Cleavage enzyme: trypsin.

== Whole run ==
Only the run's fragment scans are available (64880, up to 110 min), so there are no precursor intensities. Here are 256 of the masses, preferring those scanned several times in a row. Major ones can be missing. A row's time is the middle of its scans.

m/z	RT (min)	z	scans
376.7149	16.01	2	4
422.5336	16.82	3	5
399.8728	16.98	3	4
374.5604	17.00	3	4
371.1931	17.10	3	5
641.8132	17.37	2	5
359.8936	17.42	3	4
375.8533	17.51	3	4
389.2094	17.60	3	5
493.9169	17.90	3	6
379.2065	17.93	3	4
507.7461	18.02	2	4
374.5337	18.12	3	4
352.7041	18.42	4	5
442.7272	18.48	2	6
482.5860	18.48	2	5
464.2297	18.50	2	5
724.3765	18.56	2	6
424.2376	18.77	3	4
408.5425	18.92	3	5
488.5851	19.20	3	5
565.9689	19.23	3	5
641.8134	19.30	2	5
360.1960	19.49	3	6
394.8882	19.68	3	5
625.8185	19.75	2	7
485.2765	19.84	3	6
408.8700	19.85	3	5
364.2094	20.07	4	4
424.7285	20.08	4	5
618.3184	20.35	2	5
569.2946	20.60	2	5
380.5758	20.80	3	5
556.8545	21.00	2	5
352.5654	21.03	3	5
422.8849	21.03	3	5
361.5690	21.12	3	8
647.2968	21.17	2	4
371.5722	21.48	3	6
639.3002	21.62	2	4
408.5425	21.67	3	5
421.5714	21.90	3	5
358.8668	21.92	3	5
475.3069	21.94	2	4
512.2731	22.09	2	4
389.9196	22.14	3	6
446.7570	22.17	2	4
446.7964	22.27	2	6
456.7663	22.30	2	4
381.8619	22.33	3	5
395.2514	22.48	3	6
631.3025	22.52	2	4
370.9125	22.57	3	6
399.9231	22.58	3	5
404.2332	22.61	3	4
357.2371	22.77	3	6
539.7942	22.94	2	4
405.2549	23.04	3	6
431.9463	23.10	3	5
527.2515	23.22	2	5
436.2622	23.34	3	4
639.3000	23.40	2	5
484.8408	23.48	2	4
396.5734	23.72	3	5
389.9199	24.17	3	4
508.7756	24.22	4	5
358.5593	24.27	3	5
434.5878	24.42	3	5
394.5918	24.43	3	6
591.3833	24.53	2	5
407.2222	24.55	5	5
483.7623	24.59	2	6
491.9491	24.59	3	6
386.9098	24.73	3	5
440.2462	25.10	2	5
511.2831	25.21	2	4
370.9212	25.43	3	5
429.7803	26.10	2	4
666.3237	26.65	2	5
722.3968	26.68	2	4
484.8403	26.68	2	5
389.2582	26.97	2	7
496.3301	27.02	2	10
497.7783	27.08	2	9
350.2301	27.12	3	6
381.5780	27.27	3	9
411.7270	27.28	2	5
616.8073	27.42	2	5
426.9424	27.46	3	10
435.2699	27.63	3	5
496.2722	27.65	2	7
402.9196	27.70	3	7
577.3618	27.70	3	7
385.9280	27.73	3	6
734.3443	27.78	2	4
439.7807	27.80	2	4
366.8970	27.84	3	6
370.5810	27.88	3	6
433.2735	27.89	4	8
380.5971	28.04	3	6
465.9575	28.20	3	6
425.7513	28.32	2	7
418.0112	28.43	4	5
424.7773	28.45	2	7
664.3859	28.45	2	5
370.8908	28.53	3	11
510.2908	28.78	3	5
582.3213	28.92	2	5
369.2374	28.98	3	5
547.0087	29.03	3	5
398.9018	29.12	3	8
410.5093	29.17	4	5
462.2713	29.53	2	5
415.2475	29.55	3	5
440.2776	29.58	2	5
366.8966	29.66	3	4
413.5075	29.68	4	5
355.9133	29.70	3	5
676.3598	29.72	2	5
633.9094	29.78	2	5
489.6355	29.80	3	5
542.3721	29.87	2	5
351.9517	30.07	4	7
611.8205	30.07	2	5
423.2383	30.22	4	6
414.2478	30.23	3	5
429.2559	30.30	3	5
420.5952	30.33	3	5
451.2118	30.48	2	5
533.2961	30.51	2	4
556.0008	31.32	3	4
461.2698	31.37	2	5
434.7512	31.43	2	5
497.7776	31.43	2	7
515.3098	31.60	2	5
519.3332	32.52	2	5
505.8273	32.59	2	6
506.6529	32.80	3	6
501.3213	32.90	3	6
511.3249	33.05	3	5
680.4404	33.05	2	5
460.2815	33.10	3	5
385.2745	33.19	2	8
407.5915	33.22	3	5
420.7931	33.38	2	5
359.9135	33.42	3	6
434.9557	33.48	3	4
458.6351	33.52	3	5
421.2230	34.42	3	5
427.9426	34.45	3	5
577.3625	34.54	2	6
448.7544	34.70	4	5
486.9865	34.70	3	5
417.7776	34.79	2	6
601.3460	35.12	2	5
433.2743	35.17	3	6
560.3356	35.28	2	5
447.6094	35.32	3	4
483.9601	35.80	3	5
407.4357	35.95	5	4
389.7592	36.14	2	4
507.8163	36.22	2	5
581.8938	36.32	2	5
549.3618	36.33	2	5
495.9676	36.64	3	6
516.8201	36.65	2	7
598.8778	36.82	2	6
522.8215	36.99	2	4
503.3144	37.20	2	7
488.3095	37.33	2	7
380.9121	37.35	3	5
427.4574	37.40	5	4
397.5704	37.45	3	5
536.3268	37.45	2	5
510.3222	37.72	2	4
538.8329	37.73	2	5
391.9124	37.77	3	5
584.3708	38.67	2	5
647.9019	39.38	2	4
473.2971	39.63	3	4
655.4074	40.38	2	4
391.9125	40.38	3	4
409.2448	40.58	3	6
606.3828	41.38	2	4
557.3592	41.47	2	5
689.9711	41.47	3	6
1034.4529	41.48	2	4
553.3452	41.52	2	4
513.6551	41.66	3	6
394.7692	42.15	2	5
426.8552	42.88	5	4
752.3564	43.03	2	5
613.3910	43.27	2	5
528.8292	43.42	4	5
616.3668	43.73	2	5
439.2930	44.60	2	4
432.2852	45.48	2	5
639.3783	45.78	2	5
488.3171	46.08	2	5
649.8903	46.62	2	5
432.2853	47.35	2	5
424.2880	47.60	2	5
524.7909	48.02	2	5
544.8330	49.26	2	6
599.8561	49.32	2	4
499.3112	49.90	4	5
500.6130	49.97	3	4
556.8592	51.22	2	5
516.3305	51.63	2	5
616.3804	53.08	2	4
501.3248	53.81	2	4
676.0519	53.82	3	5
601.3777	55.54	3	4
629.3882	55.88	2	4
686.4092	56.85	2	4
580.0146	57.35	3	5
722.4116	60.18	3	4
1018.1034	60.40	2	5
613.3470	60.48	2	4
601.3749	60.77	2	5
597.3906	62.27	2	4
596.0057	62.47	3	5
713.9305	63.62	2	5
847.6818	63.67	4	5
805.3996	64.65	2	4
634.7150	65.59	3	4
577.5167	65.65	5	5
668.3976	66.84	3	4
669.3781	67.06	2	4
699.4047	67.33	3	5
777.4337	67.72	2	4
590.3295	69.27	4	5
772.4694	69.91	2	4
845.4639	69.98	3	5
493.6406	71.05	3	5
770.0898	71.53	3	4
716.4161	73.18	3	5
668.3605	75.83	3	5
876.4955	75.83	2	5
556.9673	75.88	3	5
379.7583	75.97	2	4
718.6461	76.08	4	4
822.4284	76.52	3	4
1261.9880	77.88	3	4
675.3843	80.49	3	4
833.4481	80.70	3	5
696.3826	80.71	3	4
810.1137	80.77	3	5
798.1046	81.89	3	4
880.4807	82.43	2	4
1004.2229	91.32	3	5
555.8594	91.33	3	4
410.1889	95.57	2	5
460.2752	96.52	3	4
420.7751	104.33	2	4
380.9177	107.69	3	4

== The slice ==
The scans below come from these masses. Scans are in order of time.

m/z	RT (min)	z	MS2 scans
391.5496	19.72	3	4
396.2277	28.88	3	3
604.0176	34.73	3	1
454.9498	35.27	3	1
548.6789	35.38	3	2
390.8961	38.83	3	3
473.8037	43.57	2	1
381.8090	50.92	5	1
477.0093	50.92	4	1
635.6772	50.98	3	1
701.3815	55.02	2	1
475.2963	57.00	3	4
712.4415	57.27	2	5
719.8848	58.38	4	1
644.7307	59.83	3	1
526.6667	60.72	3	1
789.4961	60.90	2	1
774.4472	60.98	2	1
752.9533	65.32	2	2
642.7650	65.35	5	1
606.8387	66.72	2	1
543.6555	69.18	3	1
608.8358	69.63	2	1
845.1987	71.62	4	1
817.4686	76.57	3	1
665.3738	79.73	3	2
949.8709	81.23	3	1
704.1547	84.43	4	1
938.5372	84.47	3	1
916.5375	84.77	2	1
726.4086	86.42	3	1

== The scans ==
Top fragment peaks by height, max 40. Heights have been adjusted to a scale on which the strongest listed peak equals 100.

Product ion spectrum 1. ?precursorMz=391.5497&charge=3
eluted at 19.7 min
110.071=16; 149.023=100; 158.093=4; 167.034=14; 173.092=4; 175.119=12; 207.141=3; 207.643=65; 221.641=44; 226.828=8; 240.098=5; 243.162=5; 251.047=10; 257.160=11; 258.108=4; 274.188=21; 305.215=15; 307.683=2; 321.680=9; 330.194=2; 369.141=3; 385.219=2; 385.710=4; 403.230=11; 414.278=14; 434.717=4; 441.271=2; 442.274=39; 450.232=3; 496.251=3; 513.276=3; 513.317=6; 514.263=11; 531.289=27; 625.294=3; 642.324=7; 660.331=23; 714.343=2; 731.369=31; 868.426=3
First choice: (+304.21)-HAEQEVR - high
Peaks accounted for: 110.071 (immonium H), 158.093 (y1-NH3), 175.119 (y1), 221.641 (b1++), 240.098 (int(EQ-H2O)), 257.160 (b2++), 258.108 (int(EQ)), 274.188 (y2), 305.215 (whole tag), 321.680 (b3++), 385.219 (y3-H2O), 385.710 (b4++), 403.230 (y3), 414.278 (a1), 442.274 (b1), 450.232 (b5++), 513.276 (y4-H2O), 514.263 (y4-NH3), 531.289 (y4), 642.324 (y5-H2O), 660.331 (y5), 714.343 (y6-NH3), 731.369 (y6)

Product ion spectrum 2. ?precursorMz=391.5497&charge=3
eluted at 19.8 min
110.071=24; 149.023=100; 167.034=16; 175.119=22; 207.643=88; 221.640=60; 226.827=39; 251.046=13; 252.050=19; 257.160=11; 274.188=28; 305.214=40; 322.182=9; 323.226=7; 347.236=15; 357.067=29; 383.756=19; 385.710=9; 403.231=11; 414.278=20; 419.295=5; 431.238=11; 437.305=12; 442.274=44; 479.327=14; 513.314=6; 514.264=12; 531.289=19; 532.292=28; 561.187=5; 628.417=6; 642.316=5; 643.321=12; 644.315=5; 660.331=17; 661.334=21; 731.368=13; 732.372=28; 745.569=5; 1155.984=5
Same precursor as scan 1 and at about the same time. Shared peaks include scan 1's b2++, b4++, y1, y2, y3, y4, y5 and y6.
First choice: (+304.21)-HAEQEVR - high
Peaks accounted for: 110.071 (immonium H), 175.119 (y1), 221.640 (b1++), 257.160 (b2++), 274.188 (y2), 305.214 (whole tag), 385.710 (b4++), 403.231 (y3), 414.278 (a1), 442.274 (b1), 513.314 (b2), 514.264 (y4-NH3), 531.289 (y4), 642.316 (y5-H2O), 660.331 (y5), 731.368 (y6)

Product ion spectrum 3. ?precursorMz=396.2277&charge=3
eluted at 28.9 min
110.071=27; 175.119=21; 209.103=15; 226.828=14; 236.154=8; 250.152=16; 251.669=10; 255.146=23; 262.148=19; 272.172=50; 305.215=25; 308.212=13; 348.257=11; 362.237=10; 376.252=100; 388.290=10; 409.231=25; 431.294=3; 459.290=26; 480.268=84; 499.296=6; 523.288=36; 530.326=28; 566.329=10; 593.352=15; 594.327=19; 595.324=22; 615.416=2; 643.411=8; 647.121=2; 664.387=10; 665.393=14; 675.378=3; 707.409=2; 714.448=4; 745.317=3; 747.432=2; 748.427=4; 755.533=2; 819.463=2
First choice: (+304.21)-AM(+15.99)AIAHPR - low or (+304.21)-AM(+15.99)ALAHPR - low
Peaks accounted for, assuming the first: 110.071 (immonium H), 175.119 (y1), 209.103 (int(AH)), 255.146 (y2-NH3), 272.172 (y2), 305.215 (whole tag), 348.257 (a1), 376.252 (b1), 409.231 (y3), 459.290 (b2-CH4SO), 480.268 (y4), 523.288 (b2), 530.326 (b3-CH4SO), 566.329 (a3), 593.352 (y5), 594.327 (b3), 643.411 (b4-CH4SO), 664.387 (y6), 707.409 (b4), 714.448 (b5-CH4SO), 747.432 (y7-CH4SO)

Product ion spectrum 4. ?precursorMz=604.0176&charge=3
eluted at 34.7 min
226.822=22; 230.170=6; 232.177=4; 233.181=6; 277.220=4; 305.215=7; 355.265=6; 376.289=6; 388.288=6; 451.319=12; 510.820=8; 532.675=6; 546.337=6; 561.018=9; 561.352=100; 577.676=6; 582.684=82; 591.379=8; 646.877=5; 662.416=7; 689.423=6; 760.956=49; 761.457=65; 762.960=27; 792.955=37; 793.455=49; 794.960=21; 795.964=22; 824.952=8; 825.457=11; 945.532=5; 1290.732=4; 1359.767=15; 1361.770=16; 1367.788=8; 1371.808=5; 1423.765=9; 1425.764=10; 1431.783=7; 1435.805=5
First choice: (+304.21)-K(+304.21)AM(+15.99)EAGM(+15.99)K(+304.21) - low
Peaks accounted for: 305.215 (whole tag), 451.319 (y1), 582.684 (p-CH4SO+++), 591.379 (y3-CH4SO), 662.416 (y4-CH4SO)

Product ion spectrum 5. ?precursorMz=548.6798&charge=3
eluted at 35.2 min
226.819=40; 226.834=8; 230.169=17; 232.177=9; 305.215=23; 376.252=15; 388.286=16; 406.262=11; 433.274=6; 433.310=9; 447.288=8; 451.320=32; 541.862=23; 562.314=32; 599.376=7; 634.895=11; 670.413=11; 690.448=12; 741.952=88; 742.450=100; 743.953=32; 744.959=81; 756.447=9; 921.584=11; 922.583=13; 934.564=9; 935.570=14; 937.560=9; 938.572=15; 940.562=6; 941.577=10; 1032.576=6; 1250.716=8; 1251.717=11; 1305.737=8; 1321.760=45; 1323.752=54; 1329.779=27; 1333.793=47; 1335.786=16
First choice: (+304.21)-AADAQK(+304.21)K(+304.21) - fairly high
Peaks accounted for: 305.215 (whole tag), 376.252 (b1), 433.310 (y1-H2O), 447.288 (b2), 451.320 (y1), 541.862 (y4++), 562.314 (b3), 599.376 (y5++), 634.895 (y6++)

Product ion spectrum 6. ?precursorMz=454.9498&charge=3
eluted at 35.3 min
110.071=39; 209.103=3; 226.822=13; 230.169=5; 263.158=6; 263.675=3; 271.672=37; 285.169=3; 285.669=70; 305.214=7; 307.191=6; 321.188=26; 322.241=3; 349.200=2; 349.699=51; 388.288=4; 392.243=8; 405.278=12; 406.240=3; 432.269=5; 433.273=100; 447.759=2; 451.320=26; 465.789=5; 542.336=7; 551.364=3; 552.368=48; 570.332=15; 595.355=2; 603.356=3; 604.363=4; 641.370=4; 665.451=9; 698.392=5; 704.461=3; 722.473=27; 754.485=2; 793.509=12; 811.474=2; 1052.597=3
First choice: (+304.21)-QHAGLTK(+304.21) - high
Peaks accounted for: 110.071 (immonium H), 209.103 (int(HA)), 285.669 (b2++), 305.214 (whole tag), 321.188 (b3++), 349.699 (b4++), 405.278 (a1), 406.240 (b5++), 433.273 (b1), 447.759 (b6-H2O++), 451.320 (y1), 465.789 (y6++), 542.336 (a2), 552.368 (y2), 570.332 (b2), 641.370 (b3), 665.451 (y3), 698.392 (b4), 704.461 (y4-H2O), 722.473 (y4), 793.509 (y5), 811.474 (b5)

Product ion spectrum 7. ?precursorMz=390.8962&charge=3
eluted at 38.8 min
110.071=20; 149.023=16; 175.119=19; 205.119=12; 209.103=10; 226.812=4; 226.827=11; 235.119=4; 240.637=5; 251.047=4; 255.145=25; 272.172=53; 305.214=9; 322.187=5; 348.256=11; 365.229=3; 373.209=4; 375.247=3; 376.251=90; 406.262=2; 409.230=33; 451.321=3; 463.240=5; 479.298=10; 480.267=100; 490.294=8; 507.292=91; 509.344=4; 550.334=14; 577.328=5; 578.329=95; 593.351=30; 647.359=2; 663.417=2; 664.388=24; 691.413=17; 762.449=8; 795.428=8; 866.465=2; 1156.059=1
First choice: (+304.21)-AMAIAHPR - low or (+304.21)-AMALAHPR - low
Peaks accounted for, assuming the first: 110.071 (immonium H), 175.119 (y1), 205.119 (y3++), 209.103 (int(AH)), 235.119 (int(HP)), 240.637 (y4++), 255.145 (y2-NH3), 272.172 (y2), 305.214 (whole tag), 322.187 (int(IAH)), 348.256 (a1), 376.251 (b1), 409.230 (y3), 463.240 (y4-NH3), 479.298 (a2), 480.267 (y4), 507.292 (b2), 550.334 (a3), 578.329 (b3), 593.351 (y5), 647.359 (y6-NH3), 663.417 (a4), 664.388 (y6), 691.413 (b4), 762.449 (b5), 795.428 (y7)

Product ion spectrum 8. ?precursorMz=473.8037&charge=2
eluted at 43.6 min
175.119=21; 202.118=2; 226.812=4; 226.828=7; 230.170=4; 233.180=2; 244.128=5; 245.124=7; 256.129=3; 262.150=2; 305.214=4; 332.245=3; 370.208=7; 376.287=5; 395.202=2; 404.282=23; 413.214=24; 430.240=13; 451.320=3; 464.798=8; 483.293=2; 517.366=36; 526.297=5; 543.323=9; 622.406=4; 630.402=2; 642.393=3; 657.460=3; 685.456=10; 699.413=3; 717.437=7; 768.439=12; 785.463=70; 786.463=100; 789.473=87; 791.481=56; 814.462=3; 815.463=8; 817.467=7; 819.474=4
First choice: no confident match

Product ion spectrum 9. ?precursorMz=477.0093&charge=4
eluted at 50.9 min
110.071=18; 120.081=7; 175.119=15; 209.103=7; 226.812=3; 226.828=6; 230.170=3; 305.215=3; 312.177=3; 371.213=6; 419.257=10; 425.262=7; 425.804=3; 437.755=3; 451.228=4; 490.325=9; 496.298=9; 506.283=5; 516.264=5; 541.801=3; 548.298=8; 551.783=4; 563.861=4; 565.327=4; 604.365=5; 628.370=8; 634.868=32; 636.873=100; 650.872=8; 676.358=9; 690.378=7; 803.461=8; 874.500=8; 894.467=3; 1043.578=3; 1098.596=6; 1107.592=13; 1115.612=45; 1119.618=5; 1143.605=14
First choice: (+304.21)-NEQFAHALGHALHR - high
Peaks accounted for: 110.071 (immonium H), 120.081 (immonium F), 175.119 (y1), 305.215 (whole tag), 312.177 (y2), 419.257 (b1), 425.262 (y3), 437.755 (y8++), 496.298 (y4), 506.283 (y9++), 516.264 (b6++), 541.801 (y10++), 548.298 (b2), 551.783 (b7++), 676.358 (b3), 690.378 (y6), 803.461 (y7), 874.500 (y8), 894.467 (b5)

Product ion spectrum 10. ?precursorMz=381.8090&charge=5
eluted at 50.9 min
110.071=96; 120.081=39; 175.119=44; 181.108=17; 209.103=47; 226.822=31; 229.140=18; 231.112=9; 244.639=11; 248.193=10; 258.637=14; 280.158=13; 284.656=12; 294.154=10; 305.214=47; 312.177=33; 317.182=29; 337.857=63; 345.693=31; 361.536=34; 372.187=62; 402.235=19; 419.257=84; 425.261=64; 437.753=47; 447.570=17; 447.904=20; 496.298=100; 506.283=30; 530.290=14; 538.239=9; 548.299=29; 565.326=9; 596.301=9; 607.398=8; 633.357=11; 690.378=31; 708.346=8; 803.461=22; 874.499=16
The same neutral mass as scan 9, in a different charge state and at about the same time. Shared peaks include scan 9's y2, y3, y4, y6, y7, y8, y8++ and y9++.
First choice: (+304.21)-NEQFAHALGHALHR - high
Peaks accounted for: 110.071 (immonium H), 120.081 (immonium F), 175.119 (y1), 181.108 (int(AH-CO)), 209.103 (int(AH)), 305.214 (whole tag), 312.177 (y2), 317.182 (y5++), 337.857 (y9+++), 345.693 (y6++), 361.536 (y10+++), 402.235 (y7++), 419.257 (b1), 425.261 (y3), 437.753 (y8++), 496.298 (y4), 506.283 (y9++), 530.290 (b2-H2O), 548.299 (b2), 633.357 (y5), 690.378 (y6), 803.461 (y7), 874.499 (y8)

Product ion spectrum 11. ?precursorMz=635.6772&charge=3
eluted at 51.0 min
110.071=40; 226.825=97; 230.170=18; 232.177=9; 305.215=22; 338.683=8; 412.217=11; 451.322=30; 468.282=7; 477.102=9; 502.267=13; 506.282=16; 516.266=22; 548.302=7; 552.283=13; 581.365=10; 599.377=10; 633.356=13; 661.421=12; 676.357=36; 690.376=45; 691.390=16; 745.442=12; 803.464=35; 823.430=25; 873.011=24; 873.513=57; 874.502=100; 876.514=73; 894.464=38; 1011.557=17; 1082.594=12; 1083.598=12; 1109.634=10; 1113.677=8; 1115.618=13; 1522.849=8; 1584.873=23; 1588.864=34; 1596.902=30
Same neutral mass as scan 10, in a different charge state and at about the same time. Shared peaks include scan 10's b2, y5, y6, y7, y8 and y9++.
First choice: (+304.21)-NEQFAHALGHALHR - high
Peaks accounted for: 110.071 (immonium H), 305.215 (whole tag), 506.282 (y9++), 516.266 (b6++), 548.302 (b2), 633.356 (y5), 676.357 (b3), 690.376 (y6), 803.464 (y7), 823.430 (b4), 874.502 (y8), 894.464 (b5), 1011.557 (y9), 1082.594 (y10), 1083.598 (y10 isotope)

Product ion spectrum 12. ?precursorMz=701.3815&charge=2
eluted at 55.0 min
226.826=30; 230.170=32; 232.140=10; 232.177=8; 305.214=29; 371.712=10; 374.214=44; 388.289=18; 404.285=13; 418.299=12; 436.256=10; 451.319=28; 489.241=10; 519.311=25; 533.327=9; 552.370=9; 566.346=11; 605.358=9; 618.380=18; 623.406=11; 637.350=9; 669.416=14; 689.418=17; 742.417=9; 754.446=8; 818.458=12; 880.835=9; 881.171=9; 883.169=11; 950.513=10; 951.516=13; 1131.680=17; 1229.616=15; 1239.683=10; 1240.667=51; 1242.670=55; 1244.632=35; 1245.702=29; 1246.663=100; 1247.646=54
First choice: (+304.21)-GGVSHWLEGR - fairly high
Peaks accounted for: 232.140 (y2), 305.214 (whole tag), 371.712 (b5++), 605.358 (b4), 742.417 (b5)

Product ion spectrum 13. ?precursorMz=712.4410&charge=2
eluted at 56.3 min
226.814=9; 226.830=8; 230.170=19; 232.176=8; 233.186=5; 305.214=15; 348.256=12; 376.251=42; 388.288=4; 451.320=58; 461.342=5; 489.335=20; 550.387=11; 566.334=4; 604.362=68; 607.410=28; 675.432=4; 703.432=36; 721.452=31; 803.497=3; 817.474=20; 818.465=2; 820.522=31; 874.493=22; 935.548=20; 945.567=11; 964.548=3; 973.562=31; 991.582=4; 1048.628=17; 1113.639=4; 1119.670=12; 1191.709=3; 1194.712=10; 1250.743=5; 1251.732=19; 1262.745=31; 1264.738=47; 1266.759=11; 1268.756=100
First choice: (+304.21)-AIDVNGVK(+304.21) - high
Peaks accounted for: 305.214 (whole tag), 348.256 (a1), 376.251 (b1), 451.320 (y1), 461.342 (a2), 489.335 (b2), 550.387 (y2), 604.362 (b3), 607.410 (y3), 675.432 (a4), 703.432 (b4), 721.452 (y4), 803.497 (y5-NH3), 817.474 (b5), 820.522 (y5), 874.493 (b6), 935.548 (y6), 945.567 (a7), 973.562 (b7), 1048.628 (y7)

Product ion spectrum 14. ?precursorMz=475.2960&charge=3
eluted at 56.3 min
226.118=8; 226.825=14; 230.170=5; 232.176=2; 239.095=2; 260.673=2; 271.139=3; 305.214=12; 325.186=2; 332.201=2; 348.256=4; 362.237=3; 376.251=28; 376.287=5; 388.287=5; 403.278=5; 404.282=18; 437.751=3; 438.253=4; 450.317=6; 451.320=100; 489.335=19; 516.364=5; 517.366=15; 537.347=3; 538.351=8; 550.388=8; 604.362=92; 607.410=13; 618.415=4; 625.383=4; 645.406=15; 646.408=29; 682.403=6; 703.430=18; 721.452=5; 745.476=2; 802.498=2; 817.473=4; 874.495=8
The same neutral mass as scan 13, in a different charge state and at about the same time. Shared peaks include that scan's b3, b4, b5, b6, y1, y2, y3 and y4.
First choice: (+304.21)-AIDVNGVK(+304.21) - high
Peaks accounted for: 271.139 (int(VNG)), 305.214 (whole tag), 348.256 (a1), 376.251 (b1), 451.320 (y1), 489.335 (b2), 550.388 (y2), 604.362 (b3), 607.410 (y3), 703.430 (b4), 721.452 (y4), 817.473 (b5), 874.495 (b6)

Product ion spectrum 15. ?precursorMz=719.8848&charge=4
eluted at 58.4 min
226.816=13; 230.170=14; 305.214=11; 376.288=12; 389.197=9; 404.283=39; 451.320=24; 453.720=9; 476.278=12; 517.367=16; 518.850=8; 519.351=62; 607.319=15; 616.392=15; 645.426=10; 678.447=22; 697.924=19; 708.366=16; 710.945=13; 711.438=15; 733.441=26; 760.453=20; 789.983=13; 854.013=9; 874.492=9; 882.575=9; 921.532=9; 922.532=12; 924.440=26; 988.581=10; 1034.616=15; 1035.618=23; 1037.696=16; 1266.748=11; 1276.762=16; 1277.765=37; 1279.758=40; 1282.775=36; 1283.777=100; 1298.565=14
First choice: (+304.21)-GNMTSEMDGAIAYGHPGK(+304.21)K(+304.21) - high
Peaks accounted for: 305.214 (whole tag), 451.320 (y1), 476.278 (b2), 519.351 (y4++), 607.319 (b3), 616.392 (y6++), 697.924 (y7++), 708.366 (b4), 733.441 (y8++), 789.983 (y9++), 854.013 (y11++), 924.440 (b6), 1037.696 (y4), 1298.565 (b10)
Probably mixed in: (+304.21)-VIQDNLK(+304.21), 2+, precursor 719.45. Ions: 517.367 (b2), 645.426 (b3), 678.447 (y3), 760.453 (b4), 874.492 (b5), 921.532 (y5), 1034.616 (y6)

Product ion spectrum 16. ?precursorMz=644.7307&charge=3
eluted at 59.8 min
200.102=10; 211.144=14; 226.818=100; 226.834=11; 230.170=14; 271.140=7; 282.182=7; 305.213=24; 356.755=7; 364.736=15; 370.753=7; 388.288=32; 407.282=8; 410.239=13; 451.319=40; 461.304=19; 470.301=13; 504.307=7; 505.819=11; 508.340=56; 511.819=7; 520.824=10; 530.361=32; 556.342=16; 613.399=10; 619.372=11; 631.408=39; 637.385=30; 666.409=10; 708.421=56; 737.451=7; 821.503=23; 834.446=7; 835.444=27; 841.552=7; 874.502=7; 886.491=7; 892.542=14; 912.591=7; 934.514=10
First choice: TPK(+304.21)PIAQALAEGK(+304.21) - high
Peaks accounted for: 200.102 (int(AQ)), 211.144 (int(PI)), 271.140 (int(AQA)), 282.182 (int(PIA)), 305.213 (whole tag), 364.736 (b4++), 410.239 (int(PIAQ)), 451.319 (y1), 508.340 (y2), 511.819 (b7-H2O++), 520.824 (b7++), 530.361 (int(PK(+304.21))), 556.342 (b8++), 613.399 (b3-H2O), 619.372 (y3-H2O), 631.408 (b3), 637.385 (y3), 708.421 (y4), 821.503 (y5), 841.552 (b5), 892.542 (y6), 912.591 (b6)

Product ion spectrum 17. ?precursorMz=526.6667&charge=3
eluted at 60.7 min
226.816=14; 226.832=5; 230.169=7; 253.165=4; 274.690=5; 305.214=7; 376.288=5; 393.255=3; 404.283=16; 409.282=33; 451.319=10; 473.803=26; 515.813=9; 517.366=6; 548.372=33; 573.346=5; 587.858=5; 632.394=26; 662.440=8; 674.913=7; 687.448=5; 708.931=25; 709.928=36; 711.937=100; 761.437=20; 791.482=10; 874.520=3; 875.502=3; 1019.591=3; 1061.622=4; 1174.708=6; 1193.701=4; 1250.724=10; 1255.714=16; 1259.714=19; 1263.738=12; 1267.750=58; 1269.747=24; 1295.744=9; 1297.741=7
First choice: (+304.21)-VIDELRPK(+304.21) - high
Peaks accounted for: 274.690 (y2++), 305.214 (whole tag), 376.288 (a1), 404.283 (b1), 409.282 (y4++), 451.319 (y1), 473.803 (y5++), 515.813 (b6++), 517.366 (b2), 548.372 (y2), 587.858 (y7++), 632.394 (b3), 687.448 (y3-NH3), 761.437 (b4), 874.520 (b5), 1061.622 (y6), 1174.708 (y7)

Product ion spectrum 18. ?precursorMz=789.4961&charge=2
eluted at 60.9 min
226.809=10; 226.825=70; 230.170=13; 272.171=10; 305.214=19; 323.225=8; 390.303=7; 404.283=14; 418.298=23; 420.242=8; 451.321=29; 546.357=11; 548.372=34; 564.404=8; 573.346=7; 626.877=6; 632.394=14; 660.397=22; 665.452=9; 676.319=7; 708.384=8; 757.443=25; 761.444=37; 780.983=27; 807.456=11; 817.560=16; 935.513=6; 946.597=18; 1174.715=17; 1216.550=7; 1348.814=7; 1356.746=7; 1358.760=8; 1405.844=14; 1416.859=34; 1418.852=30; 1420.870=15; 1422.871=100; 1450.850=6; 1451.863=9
The same neutral mass as scan 17, at another charge and at about the same time. The peaks in common include that scan's b1, b3, b4, y1, y2 and y7.
First choice: (+304.21)-VIDELRPK(+304.21) - high
Peaks accounted for: 305.214 (whole tag), 404.283 (b1), 451.321 (y1), 548.372 (y2), 632.394 (b3), 761.444 (b4), 780.983 (p-NH3++), 817.560 (y4), 946.597 (y5), 1174.715 (y7)
Probably mixed in: (+304.21)-SQSTVGAGDSM(+15.99)VGAMTLK(+304.21), 3+, precursor 788.75. Ions: 564.404 (y2), 665.452 (y3), 708.384 (b4), 807.456 (b5), 935.513 (b7)

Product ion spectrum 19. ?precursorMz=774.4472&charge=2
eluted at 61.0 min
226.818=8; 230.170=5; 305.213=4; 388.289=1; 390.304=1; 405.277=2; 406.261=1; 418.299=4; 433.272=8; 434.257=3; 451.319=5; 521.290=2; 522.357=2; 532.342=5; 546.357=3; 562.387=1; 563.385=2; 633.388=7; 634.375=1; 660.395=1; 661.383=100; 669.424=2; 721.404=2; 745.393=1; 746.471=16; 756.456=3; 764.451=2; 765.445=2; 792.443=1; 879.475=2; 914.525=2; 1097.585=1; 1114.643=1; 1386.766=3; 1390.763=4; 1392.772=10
First choice: (+304.21)-ESLSASFAK(+304.21) - fairly high
Peaks accounted for: 305.213 (whole tag), 406.261 (a1), 434.257 (b1), 451.319 (y1), 521.290 (b2), 522.357 (y2), 634.375 (b3), 669.424 (y3), 721.404 (b4), 756.456 (y4), 764.451 (a5), 765.445 (p-H2O++), 792.443 (b5), 879.475 (b6), 914.525 (y6), 1097.585 (b8), 1114.643 (y8)

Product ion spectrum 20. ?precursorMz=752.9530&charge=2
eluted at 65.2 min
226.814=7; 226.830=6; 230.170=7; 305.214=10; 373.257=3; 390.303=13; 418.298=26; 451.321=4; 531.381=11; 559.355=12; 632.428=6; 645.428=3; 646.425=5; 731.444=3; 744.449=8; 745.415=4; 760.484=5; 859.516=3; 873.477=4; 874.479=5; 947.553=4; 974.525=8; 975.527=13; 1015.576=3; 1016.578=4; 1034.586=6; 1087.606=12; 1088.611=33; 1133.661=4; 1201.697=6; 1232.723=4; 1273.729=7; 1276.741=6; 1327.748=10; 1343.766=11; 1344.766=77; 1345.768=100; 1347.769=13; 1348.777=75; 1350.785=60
First choice: (+304.21)-ILTQGESVVVR - high
Peaks accounted for: 305.214 (whole tag), 373.257 (y3), 390.303 (a1), 418.298 (b1), 531.381 (b2), 559.355 (y5), 632.428 (b3), 745.415 (y7), 760.484 (b4), 873.477 (y8), 874.479 (y8 isotope), 974.525 (y9), 1015.576 (b7-H2O), 1087.606 (y10)

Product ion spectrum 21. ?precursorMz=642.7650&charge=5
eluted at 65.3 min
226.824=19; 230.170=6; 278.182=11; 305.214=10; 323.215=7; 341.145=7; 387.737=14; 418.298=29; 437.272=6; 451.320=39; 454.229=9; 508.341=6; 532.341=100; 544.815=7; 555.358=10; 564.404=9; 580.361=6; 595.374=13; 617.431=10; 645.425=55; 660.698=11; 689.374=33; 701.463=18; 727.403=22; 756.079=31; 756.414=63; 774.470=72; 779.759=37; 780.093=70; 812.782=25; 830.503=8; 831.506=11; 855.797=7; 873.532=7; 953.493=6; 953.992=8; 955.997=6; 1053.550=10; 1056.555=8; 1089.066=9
First choice: (+304.21)-LNIEVASISTENK(+304.21)DRDDHLK(+304.21) - high
Peaks accounted for: 305.214 (whole tag), 418.298 (b1), 451.320 (y1), 532.341 (b2), 564.404 (y2), 617.431 (a3), 645.425 (b3), 689.374 (y12+++), 701.463 (y3), 756.079 (y14+++), 756.414 (y14+++ isotope), 774.470 (b4), 779.759 (y15+++), 780.093 (y15+++ isotope), 812.782 (y16+++), 855.797 (y17+++), 873.532 (b5)

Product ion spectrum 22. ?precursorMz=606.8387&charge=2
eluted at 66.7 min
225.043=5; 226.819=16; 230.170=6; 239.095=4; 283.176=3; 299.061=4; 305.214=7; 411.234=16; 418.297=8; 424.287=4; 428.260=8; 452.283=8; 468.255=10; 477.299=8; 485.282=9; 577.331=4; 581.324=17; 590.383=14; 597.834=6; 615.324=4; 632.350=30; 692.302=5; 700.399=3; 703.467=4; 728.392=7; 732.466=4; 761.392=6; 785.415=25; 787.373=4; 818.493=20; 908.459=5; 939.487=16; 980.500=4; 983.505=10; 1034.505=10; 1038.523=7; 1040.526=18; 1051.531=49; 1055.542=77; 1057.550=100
First choice: (+304.21)-FEFGPGVR - high
Peaks accounted for: 305.214 (whole tag), 411.234 (y4-NH3), 424.287 (a1), 428.260 (y4), 452.283 (b1), 468.255 (y5-NH3), 485.282 (y5), 581.324 (b2), 597.834 (p-H2O++), 615.324 (y6-NH3), 632.350 (y6), 700.399 (a3), 728.392 (b3), 761.392 (y7), 785.415 (b4), 939.487 (b6)

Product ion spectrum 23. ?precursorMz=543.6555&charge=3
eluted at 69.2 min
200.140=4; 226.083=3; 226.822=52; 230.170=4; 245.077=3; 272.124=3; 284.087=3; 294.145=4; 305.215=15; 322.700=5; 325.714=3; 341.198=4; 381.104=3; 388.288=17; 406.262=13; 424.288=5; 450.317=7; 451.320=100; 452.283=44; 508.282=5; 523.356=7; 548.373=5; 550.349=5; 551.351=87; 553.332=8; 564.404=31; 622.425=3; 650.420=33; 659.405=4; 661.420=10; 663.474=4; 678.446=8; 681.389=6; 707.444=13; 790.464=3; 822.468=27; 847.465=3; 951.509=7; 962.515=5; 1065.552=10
First choice: (+304.21)-FVVGDENLK(+304.21) - high
Peaks accounted for: 245.077 (int(DE)), 272.124 (int(VGD)), 305.215 (whole tag), 424.288 (a1), 451.320 (y1), 452.283 (b1), 523.356 (a2), 551.351 (b2), 564.404 (y2), 622.425 (a3), 650.420 (b3), 661.420 (y3-NH3), 678.446 (y3), 707.444 (b4), 790.464 (y4-NH3), 822.468 (b5), 951.509 (b6), 962.515 (y6-NH3), 1065.552 (b7)

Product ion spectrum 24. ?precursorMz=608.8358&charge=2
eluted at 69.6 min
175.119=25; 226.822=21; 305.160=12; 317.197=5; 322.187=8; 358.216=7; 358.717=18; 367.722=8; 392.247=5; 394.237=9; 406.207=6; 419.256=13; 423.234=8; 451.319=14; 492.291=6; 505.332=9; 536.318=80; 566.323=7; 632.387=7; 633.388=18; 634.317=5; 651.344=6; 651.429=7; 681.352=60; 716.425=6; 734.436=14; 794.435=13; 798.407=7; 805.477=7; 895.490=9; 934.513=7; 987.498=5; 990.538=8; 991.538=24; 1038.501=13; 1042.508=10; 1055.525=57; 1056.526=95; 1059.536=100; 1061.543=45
First choice: (+304.21)-NFDITFR - high
Peaks accounted for: 175.119 (y1), 305.160 (y2-NH3), 322.187 (y2), 406.207 (y3-NH3), 419.256 (b1), 423.234 (y3), 536.318 (y4), 566.323 (b2), 634.317 (y5-NH3), 651.344 (y5), 681.352 (b3), 794.435 (b4), 798.407 (y6), 895.490 (b5)

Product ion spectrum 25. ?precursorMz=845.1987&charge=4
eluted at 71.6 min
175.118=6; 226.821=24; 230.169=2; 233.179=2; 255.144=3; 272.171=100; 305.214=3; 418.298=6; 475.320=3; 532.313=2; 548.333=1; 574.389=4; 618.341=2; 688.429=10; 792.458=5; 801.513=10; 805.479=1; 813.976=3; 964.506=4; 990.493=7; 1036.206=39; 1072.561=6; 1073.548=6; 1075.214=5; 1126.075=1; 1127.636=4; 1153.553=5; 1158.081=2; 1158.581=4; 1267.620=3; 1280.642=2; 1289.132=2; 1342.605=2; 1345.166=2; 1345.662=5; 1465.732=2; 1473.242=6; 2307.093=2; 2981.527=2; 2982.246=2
First choice: (+304.21)-LGVNIPNDFGPTRPSASDGDMIK(+304.21)DPR - fairly high
Peaks accounted for: 175.118 (y1), 255.144 (y2-NH3), 272.171 (y2), 305.214 (whole tag), 418.298 (b1), 475.320 (b2), 532.313 (y6++), 548.333 (int(K(+304.21)D)), 574.389 (b3), 618.341 (y8++), 688.429 (b4), 792.458 (int(DMIK(+304.21))), 801.513 (b5), 1036.206 (b24+++), 1126.075 (y18++), 1127.636 (b8), 1158.081 (b20++), 1158.581 (b20++ isotope), 1289.132 (y21++)

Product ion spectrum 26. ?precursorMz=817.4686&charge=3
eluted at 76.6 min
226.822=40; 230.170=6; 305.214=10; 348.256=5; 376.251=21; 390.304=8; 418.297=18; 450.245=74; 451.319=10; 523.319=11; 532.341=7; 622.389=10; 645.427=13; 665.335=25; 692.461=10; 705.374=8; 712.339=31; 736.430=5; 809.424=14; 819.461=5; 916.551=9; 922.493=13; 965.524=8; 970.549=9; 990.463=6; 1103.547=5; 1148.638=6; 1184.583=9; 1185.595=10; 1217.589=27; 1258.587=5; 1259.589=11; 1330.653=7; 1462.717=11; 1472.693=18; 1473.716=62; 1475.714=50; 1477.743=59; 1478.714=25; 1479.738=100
First choice: (+304.21)-AAEELFVTQAAVSHQIK(+304.21) - fairly high
Peaks accounted for: 305.214 (whole tag), 348.256 (a1), 376.251 (b1), 451.319 (y1), 692.461 (y3), 705.374 (b4), 916.551 (y5), 965.524 (b6)
Probably mixed in: (+304.21)-AFVNADFDGFAR, 2+, precursor 817.42. Ions: 450.245 (y4), 523.319 (b2), 622.389 (b3), 712.339 (y6), 736.430 (b4), 922.493 (b6), 1184.583 (b8), 1258.587 (y11)

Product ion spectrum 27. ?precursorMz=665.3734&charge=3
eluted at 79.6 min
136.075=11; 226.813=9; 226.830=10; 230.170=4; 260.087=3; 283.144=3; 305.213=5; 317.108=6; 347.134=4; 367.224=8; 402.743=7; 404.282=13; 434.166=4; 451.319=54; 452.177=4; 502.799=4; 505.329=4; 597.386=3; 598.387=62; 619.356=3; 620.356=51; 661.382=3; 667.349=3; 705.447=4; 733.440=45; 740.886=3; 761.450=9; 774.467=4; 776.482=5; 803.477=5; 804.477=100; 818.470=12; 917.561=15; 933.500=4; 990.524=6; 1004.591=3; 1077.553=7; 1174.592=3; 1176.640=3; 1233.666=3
First choice: (+304.21)-VTDLAISGDGYFK(+304.21) - high
Peaks accounted for: 136.075 (immonium Y), 260.087 (int(SGD)), 305.213 (whole tag), 317.108 (int(SGDG)), 404.282 (b1), 451.319 (y1), 505.329 (b2), 598.387 (y2), 620.356 (b3), 705.447 (a4), 733.440 (b4), 761.450 (y3), 776.482 (a5), 804.477 (b5), 818.470 (y4), 917.561 (b6), 933.500 (y5), 990.524 (y6), 1004.591 (b7), 1077.553 (y7), 1176.640 (b9), 1233.666 (b10)

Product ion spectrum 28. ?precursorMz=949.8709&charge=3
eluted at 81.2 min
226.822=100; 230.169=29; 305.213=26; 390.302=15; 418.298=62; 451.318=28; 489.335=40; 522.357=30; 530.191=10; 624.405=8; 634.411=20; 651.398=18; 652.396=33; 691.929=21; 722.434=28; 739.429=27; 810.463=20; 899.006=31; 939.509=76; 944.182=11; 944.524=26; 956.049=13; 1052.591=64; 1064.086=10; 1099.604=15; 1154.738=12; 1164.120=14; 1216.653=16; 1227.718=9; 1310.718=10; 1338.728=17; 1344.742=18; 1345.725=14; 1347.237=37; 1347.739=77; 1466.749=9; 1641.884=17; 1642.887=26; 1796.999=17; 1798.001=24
First choice: none found

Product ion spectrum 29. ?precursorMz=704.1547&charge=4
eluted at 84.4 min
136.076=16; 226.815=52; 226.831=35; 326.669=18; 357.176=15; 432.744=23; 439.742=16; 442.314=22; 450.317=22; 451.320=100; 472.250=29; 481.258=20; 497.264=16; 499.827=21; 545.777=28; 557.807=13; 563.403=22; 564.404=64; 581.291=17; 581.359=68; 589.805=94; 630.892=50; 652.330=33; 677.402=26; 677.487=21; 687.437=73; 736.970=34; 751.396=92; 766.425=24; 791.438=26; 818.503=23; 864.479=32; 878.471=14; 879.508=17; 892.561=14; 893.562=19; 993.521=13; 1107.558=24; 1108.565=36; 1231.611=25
First choice: (+304.21)-M(+15.99)EAVLENAYVLVYDK(+304.21)K(+304.21) - high
Peaks accounted for: 136.076 (immonium Y), 357.176 (int(LEN)), 442.314 (y2++), 451.320 (y1), 499.827 (y3++), 581.291 (b2), 581.359 (y4++), 630.892 (y5++), 652.330 (b3), 687.437 (y6++), 736.970 (y7++), 751.396 (b4), 818.503 (y8++), 864.479 (b5), 993.521 (b6), 1107.558 (b7)

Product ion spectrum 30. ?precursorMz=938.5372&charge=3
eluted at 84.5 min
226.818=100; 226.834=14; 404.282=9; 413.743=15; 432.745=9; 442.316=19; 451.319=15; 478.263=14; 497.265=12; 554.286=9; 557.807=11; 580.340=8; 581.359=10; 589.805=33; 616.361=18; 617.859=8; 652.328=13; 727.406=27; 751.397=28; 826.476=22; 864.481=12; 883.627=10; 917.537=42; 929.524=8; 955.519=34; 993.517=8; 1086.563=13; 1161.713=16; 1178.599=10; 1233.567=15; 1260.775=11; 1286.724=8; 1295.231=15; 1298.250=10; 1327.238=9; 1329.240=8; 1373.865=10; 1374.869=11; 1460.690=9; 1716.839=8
The same neutral mass as scan 29, at another charge and at about the same time. Shared peaks include scan 29's b3, b4, b5, b6, y1, y2++ and y4++.
First choice: (+304.21)-M(+15.99)EAVLENAYVLVYDK(+304.21)K(+304.21) - high
Peaks accounted for: 442.316 (y2++), 451.319 (y1), 581.359 (y4++), 652.328 (b3), 751.397 (b4), 864.481 (b5), 883.627 (y2), 929.524 (b6-CH4SO), 993.517 (b6), 1161.713 (y4), 1178.599 (b8), 1260.775 (y5), 1373.865 (y6), 1374.869 (y6 isotope)

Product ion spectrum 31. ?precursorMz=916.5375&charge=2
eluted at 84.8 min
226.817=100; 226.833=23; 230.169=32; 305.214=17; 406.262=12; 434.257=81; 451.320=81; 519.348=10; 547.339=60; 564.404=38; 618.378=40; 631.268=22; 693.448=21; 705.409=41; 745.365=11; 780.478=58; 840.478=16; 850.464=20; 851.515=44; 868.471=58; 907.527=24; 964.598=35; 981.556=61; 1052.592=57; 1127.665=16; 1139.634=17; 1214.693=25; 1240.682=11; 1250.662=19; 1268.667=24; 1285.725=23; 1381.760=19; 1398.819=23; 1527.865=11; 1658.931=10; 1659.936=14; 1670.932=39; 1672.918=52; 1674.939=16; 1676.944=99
First choice: (+304.21)-EIASYLASELK(+304.21) - high
Peaks accounted for: 305.214 (whole tag), 406.262 (a1), 434.257 (b1), 451.320 (y1), 519.348 (a2), 547.339 (b2), 564.404 (y2), 618.378 (b3), 693.448 (y3), 705.409 (b4), 780.478 (y4), 840.478 (a5), 850.464 (b5-H2O), 851.515 (y5), 868.471 (b5), 907.527 (p-H2O++), 964.598 (y6), 981.556 (b6), 1052.592 (b7), 1127.665 (y7), 1139.634 (b8), 1214.693 (y8), 1250.662 (b9-H2O), 1268.667 (b9), 1285.725 (y9), 1381.760 (b10), 1398.819 (y10)

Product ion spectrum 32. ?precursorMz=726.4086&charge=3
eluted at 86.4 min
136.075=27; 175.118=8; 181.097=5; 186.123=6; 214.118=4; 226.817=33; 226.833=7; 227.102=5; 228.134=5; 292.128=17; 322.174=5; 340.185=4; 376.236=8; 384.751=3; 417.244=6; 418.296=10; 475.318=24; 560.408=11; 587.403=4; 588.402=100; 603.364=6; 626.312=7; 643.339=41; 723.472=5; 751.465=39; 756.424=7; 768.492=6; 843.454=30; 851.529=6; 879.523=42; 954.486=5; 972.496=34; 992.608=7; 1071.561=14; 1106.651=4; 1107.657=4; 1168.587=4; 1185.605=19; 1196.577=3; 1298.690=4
First choice: (+304.21)-LGIYQINVESLPELER - high
Peaks accounted for: 136.075 (immonium Y), 175.118 (y1), 186.123 (int(NV-CO)), 214.118 (int(NV)), 227.102 (int(PE)), 228.134 (int(IN)), 292.128 (int(YQ)), 322.174 (y5++), 340.185 (int(LPE)), 417.244 (y3), 418.296 (b1), 475.318 (b2), 560.408 (a3), 588.402 (b3), 626.312 (y5-NH3), 643.339 (y5), 723.472 (a4), 751.465 (b4), 756.424 (y6), 843.454 (y7), 851.529 (a5), 879.523 (b5), 954.486 (y8-H2O), 972.496 (y8), 992.608 (b6), 1071.561 (y9), 1106.651 (b7), 1107.657 (b7 isotope), 1168.587 (y10-NH3), 1185.605 (y10), 1298.690 (y11)

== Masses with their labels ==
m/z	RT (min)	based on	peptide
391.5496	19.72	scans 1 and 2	(+304.21)-HAEQEVR
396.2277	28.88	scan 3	(+304.21)-AM(+15.99)AIAHPR (I or L uncertain)
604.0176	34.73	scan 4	(+304.21)-K(+304.21)AM(+15.99)EAGM(+15.99)K(+304.21) (uncertain)
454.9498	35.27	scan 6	(+304.21)-QHAGLTK(+304.21)
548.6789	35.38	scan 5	(+304.21)-AADAQK(+304.21)K(+304.21)
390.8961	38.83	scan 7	(+304.21)-AMAIAHPR (I or L uncertain)
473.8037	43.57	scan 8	unknown
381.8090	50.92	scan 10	(+304.21)-NEQFAHALGHALHR
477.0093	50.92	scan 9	(+304.21)-NEQFAHALGHALHR
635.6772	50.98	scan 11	(+304.21)-NEQFAHALGHALHR
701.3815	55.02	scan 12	(+304.21)-GGVSHWLEGR
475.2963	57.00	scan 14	(+304.21)-AIDVNGVK(+304.21)
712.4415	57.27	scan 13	(+304.21)-AIDVNGVK(+304.21)
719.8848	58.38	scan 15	(+304.21)-GNMTSEMDGAIAYGHPGK(+304.21)K(+304.21)
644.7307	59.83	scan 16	TPK(+304.21)PIAQALAEGK(+304.21)
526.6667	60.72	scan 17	(+304.21)-VIDELRPK(+304.21)
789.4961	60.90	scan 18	(+304.21)-VIDELRPK(+304.21)
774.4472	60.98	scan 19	(+304.21)-ESLSASFAK(+304.21)
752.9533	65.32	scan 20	(+304.21)-ILTQGESVVVR
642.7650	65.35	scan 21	(+304.21)-LNIEVASISTENK(+304.21)DRDDHLK(+304.21)
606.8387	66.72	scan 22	(+304.21)-FEFGPGVR
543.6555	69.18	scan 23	(+304.21)-FVVGDENLK(+304.21)
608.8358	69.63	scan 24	(+304.21)-NFDITFR
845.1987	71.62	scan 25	(+304.21)-LGVNIPNDFGPTRPSASDGDMIK(+304.21)DPR
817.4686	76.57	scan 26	(+304.21)-AAEELFVTQAAVSHQIK(+304.21)
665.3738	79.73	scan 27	(+304.21)-VTDLAISGDGYFK(+304.21)
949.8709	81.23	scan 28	unknown
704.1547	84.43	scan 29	(+304.21)-M(+15.99)EAVLENAYVLVYDK(+304.21)K(+304.21)
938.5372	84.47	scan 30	(+304.21)-M(+15.99)EAVLENAYVLVYDK(+304.21)K(+304.21)
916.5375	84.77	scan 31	(+304.21)-EIASYLASELK(+304.21)
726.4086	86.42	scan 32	(+304.21)-LGIYQINVESLPELER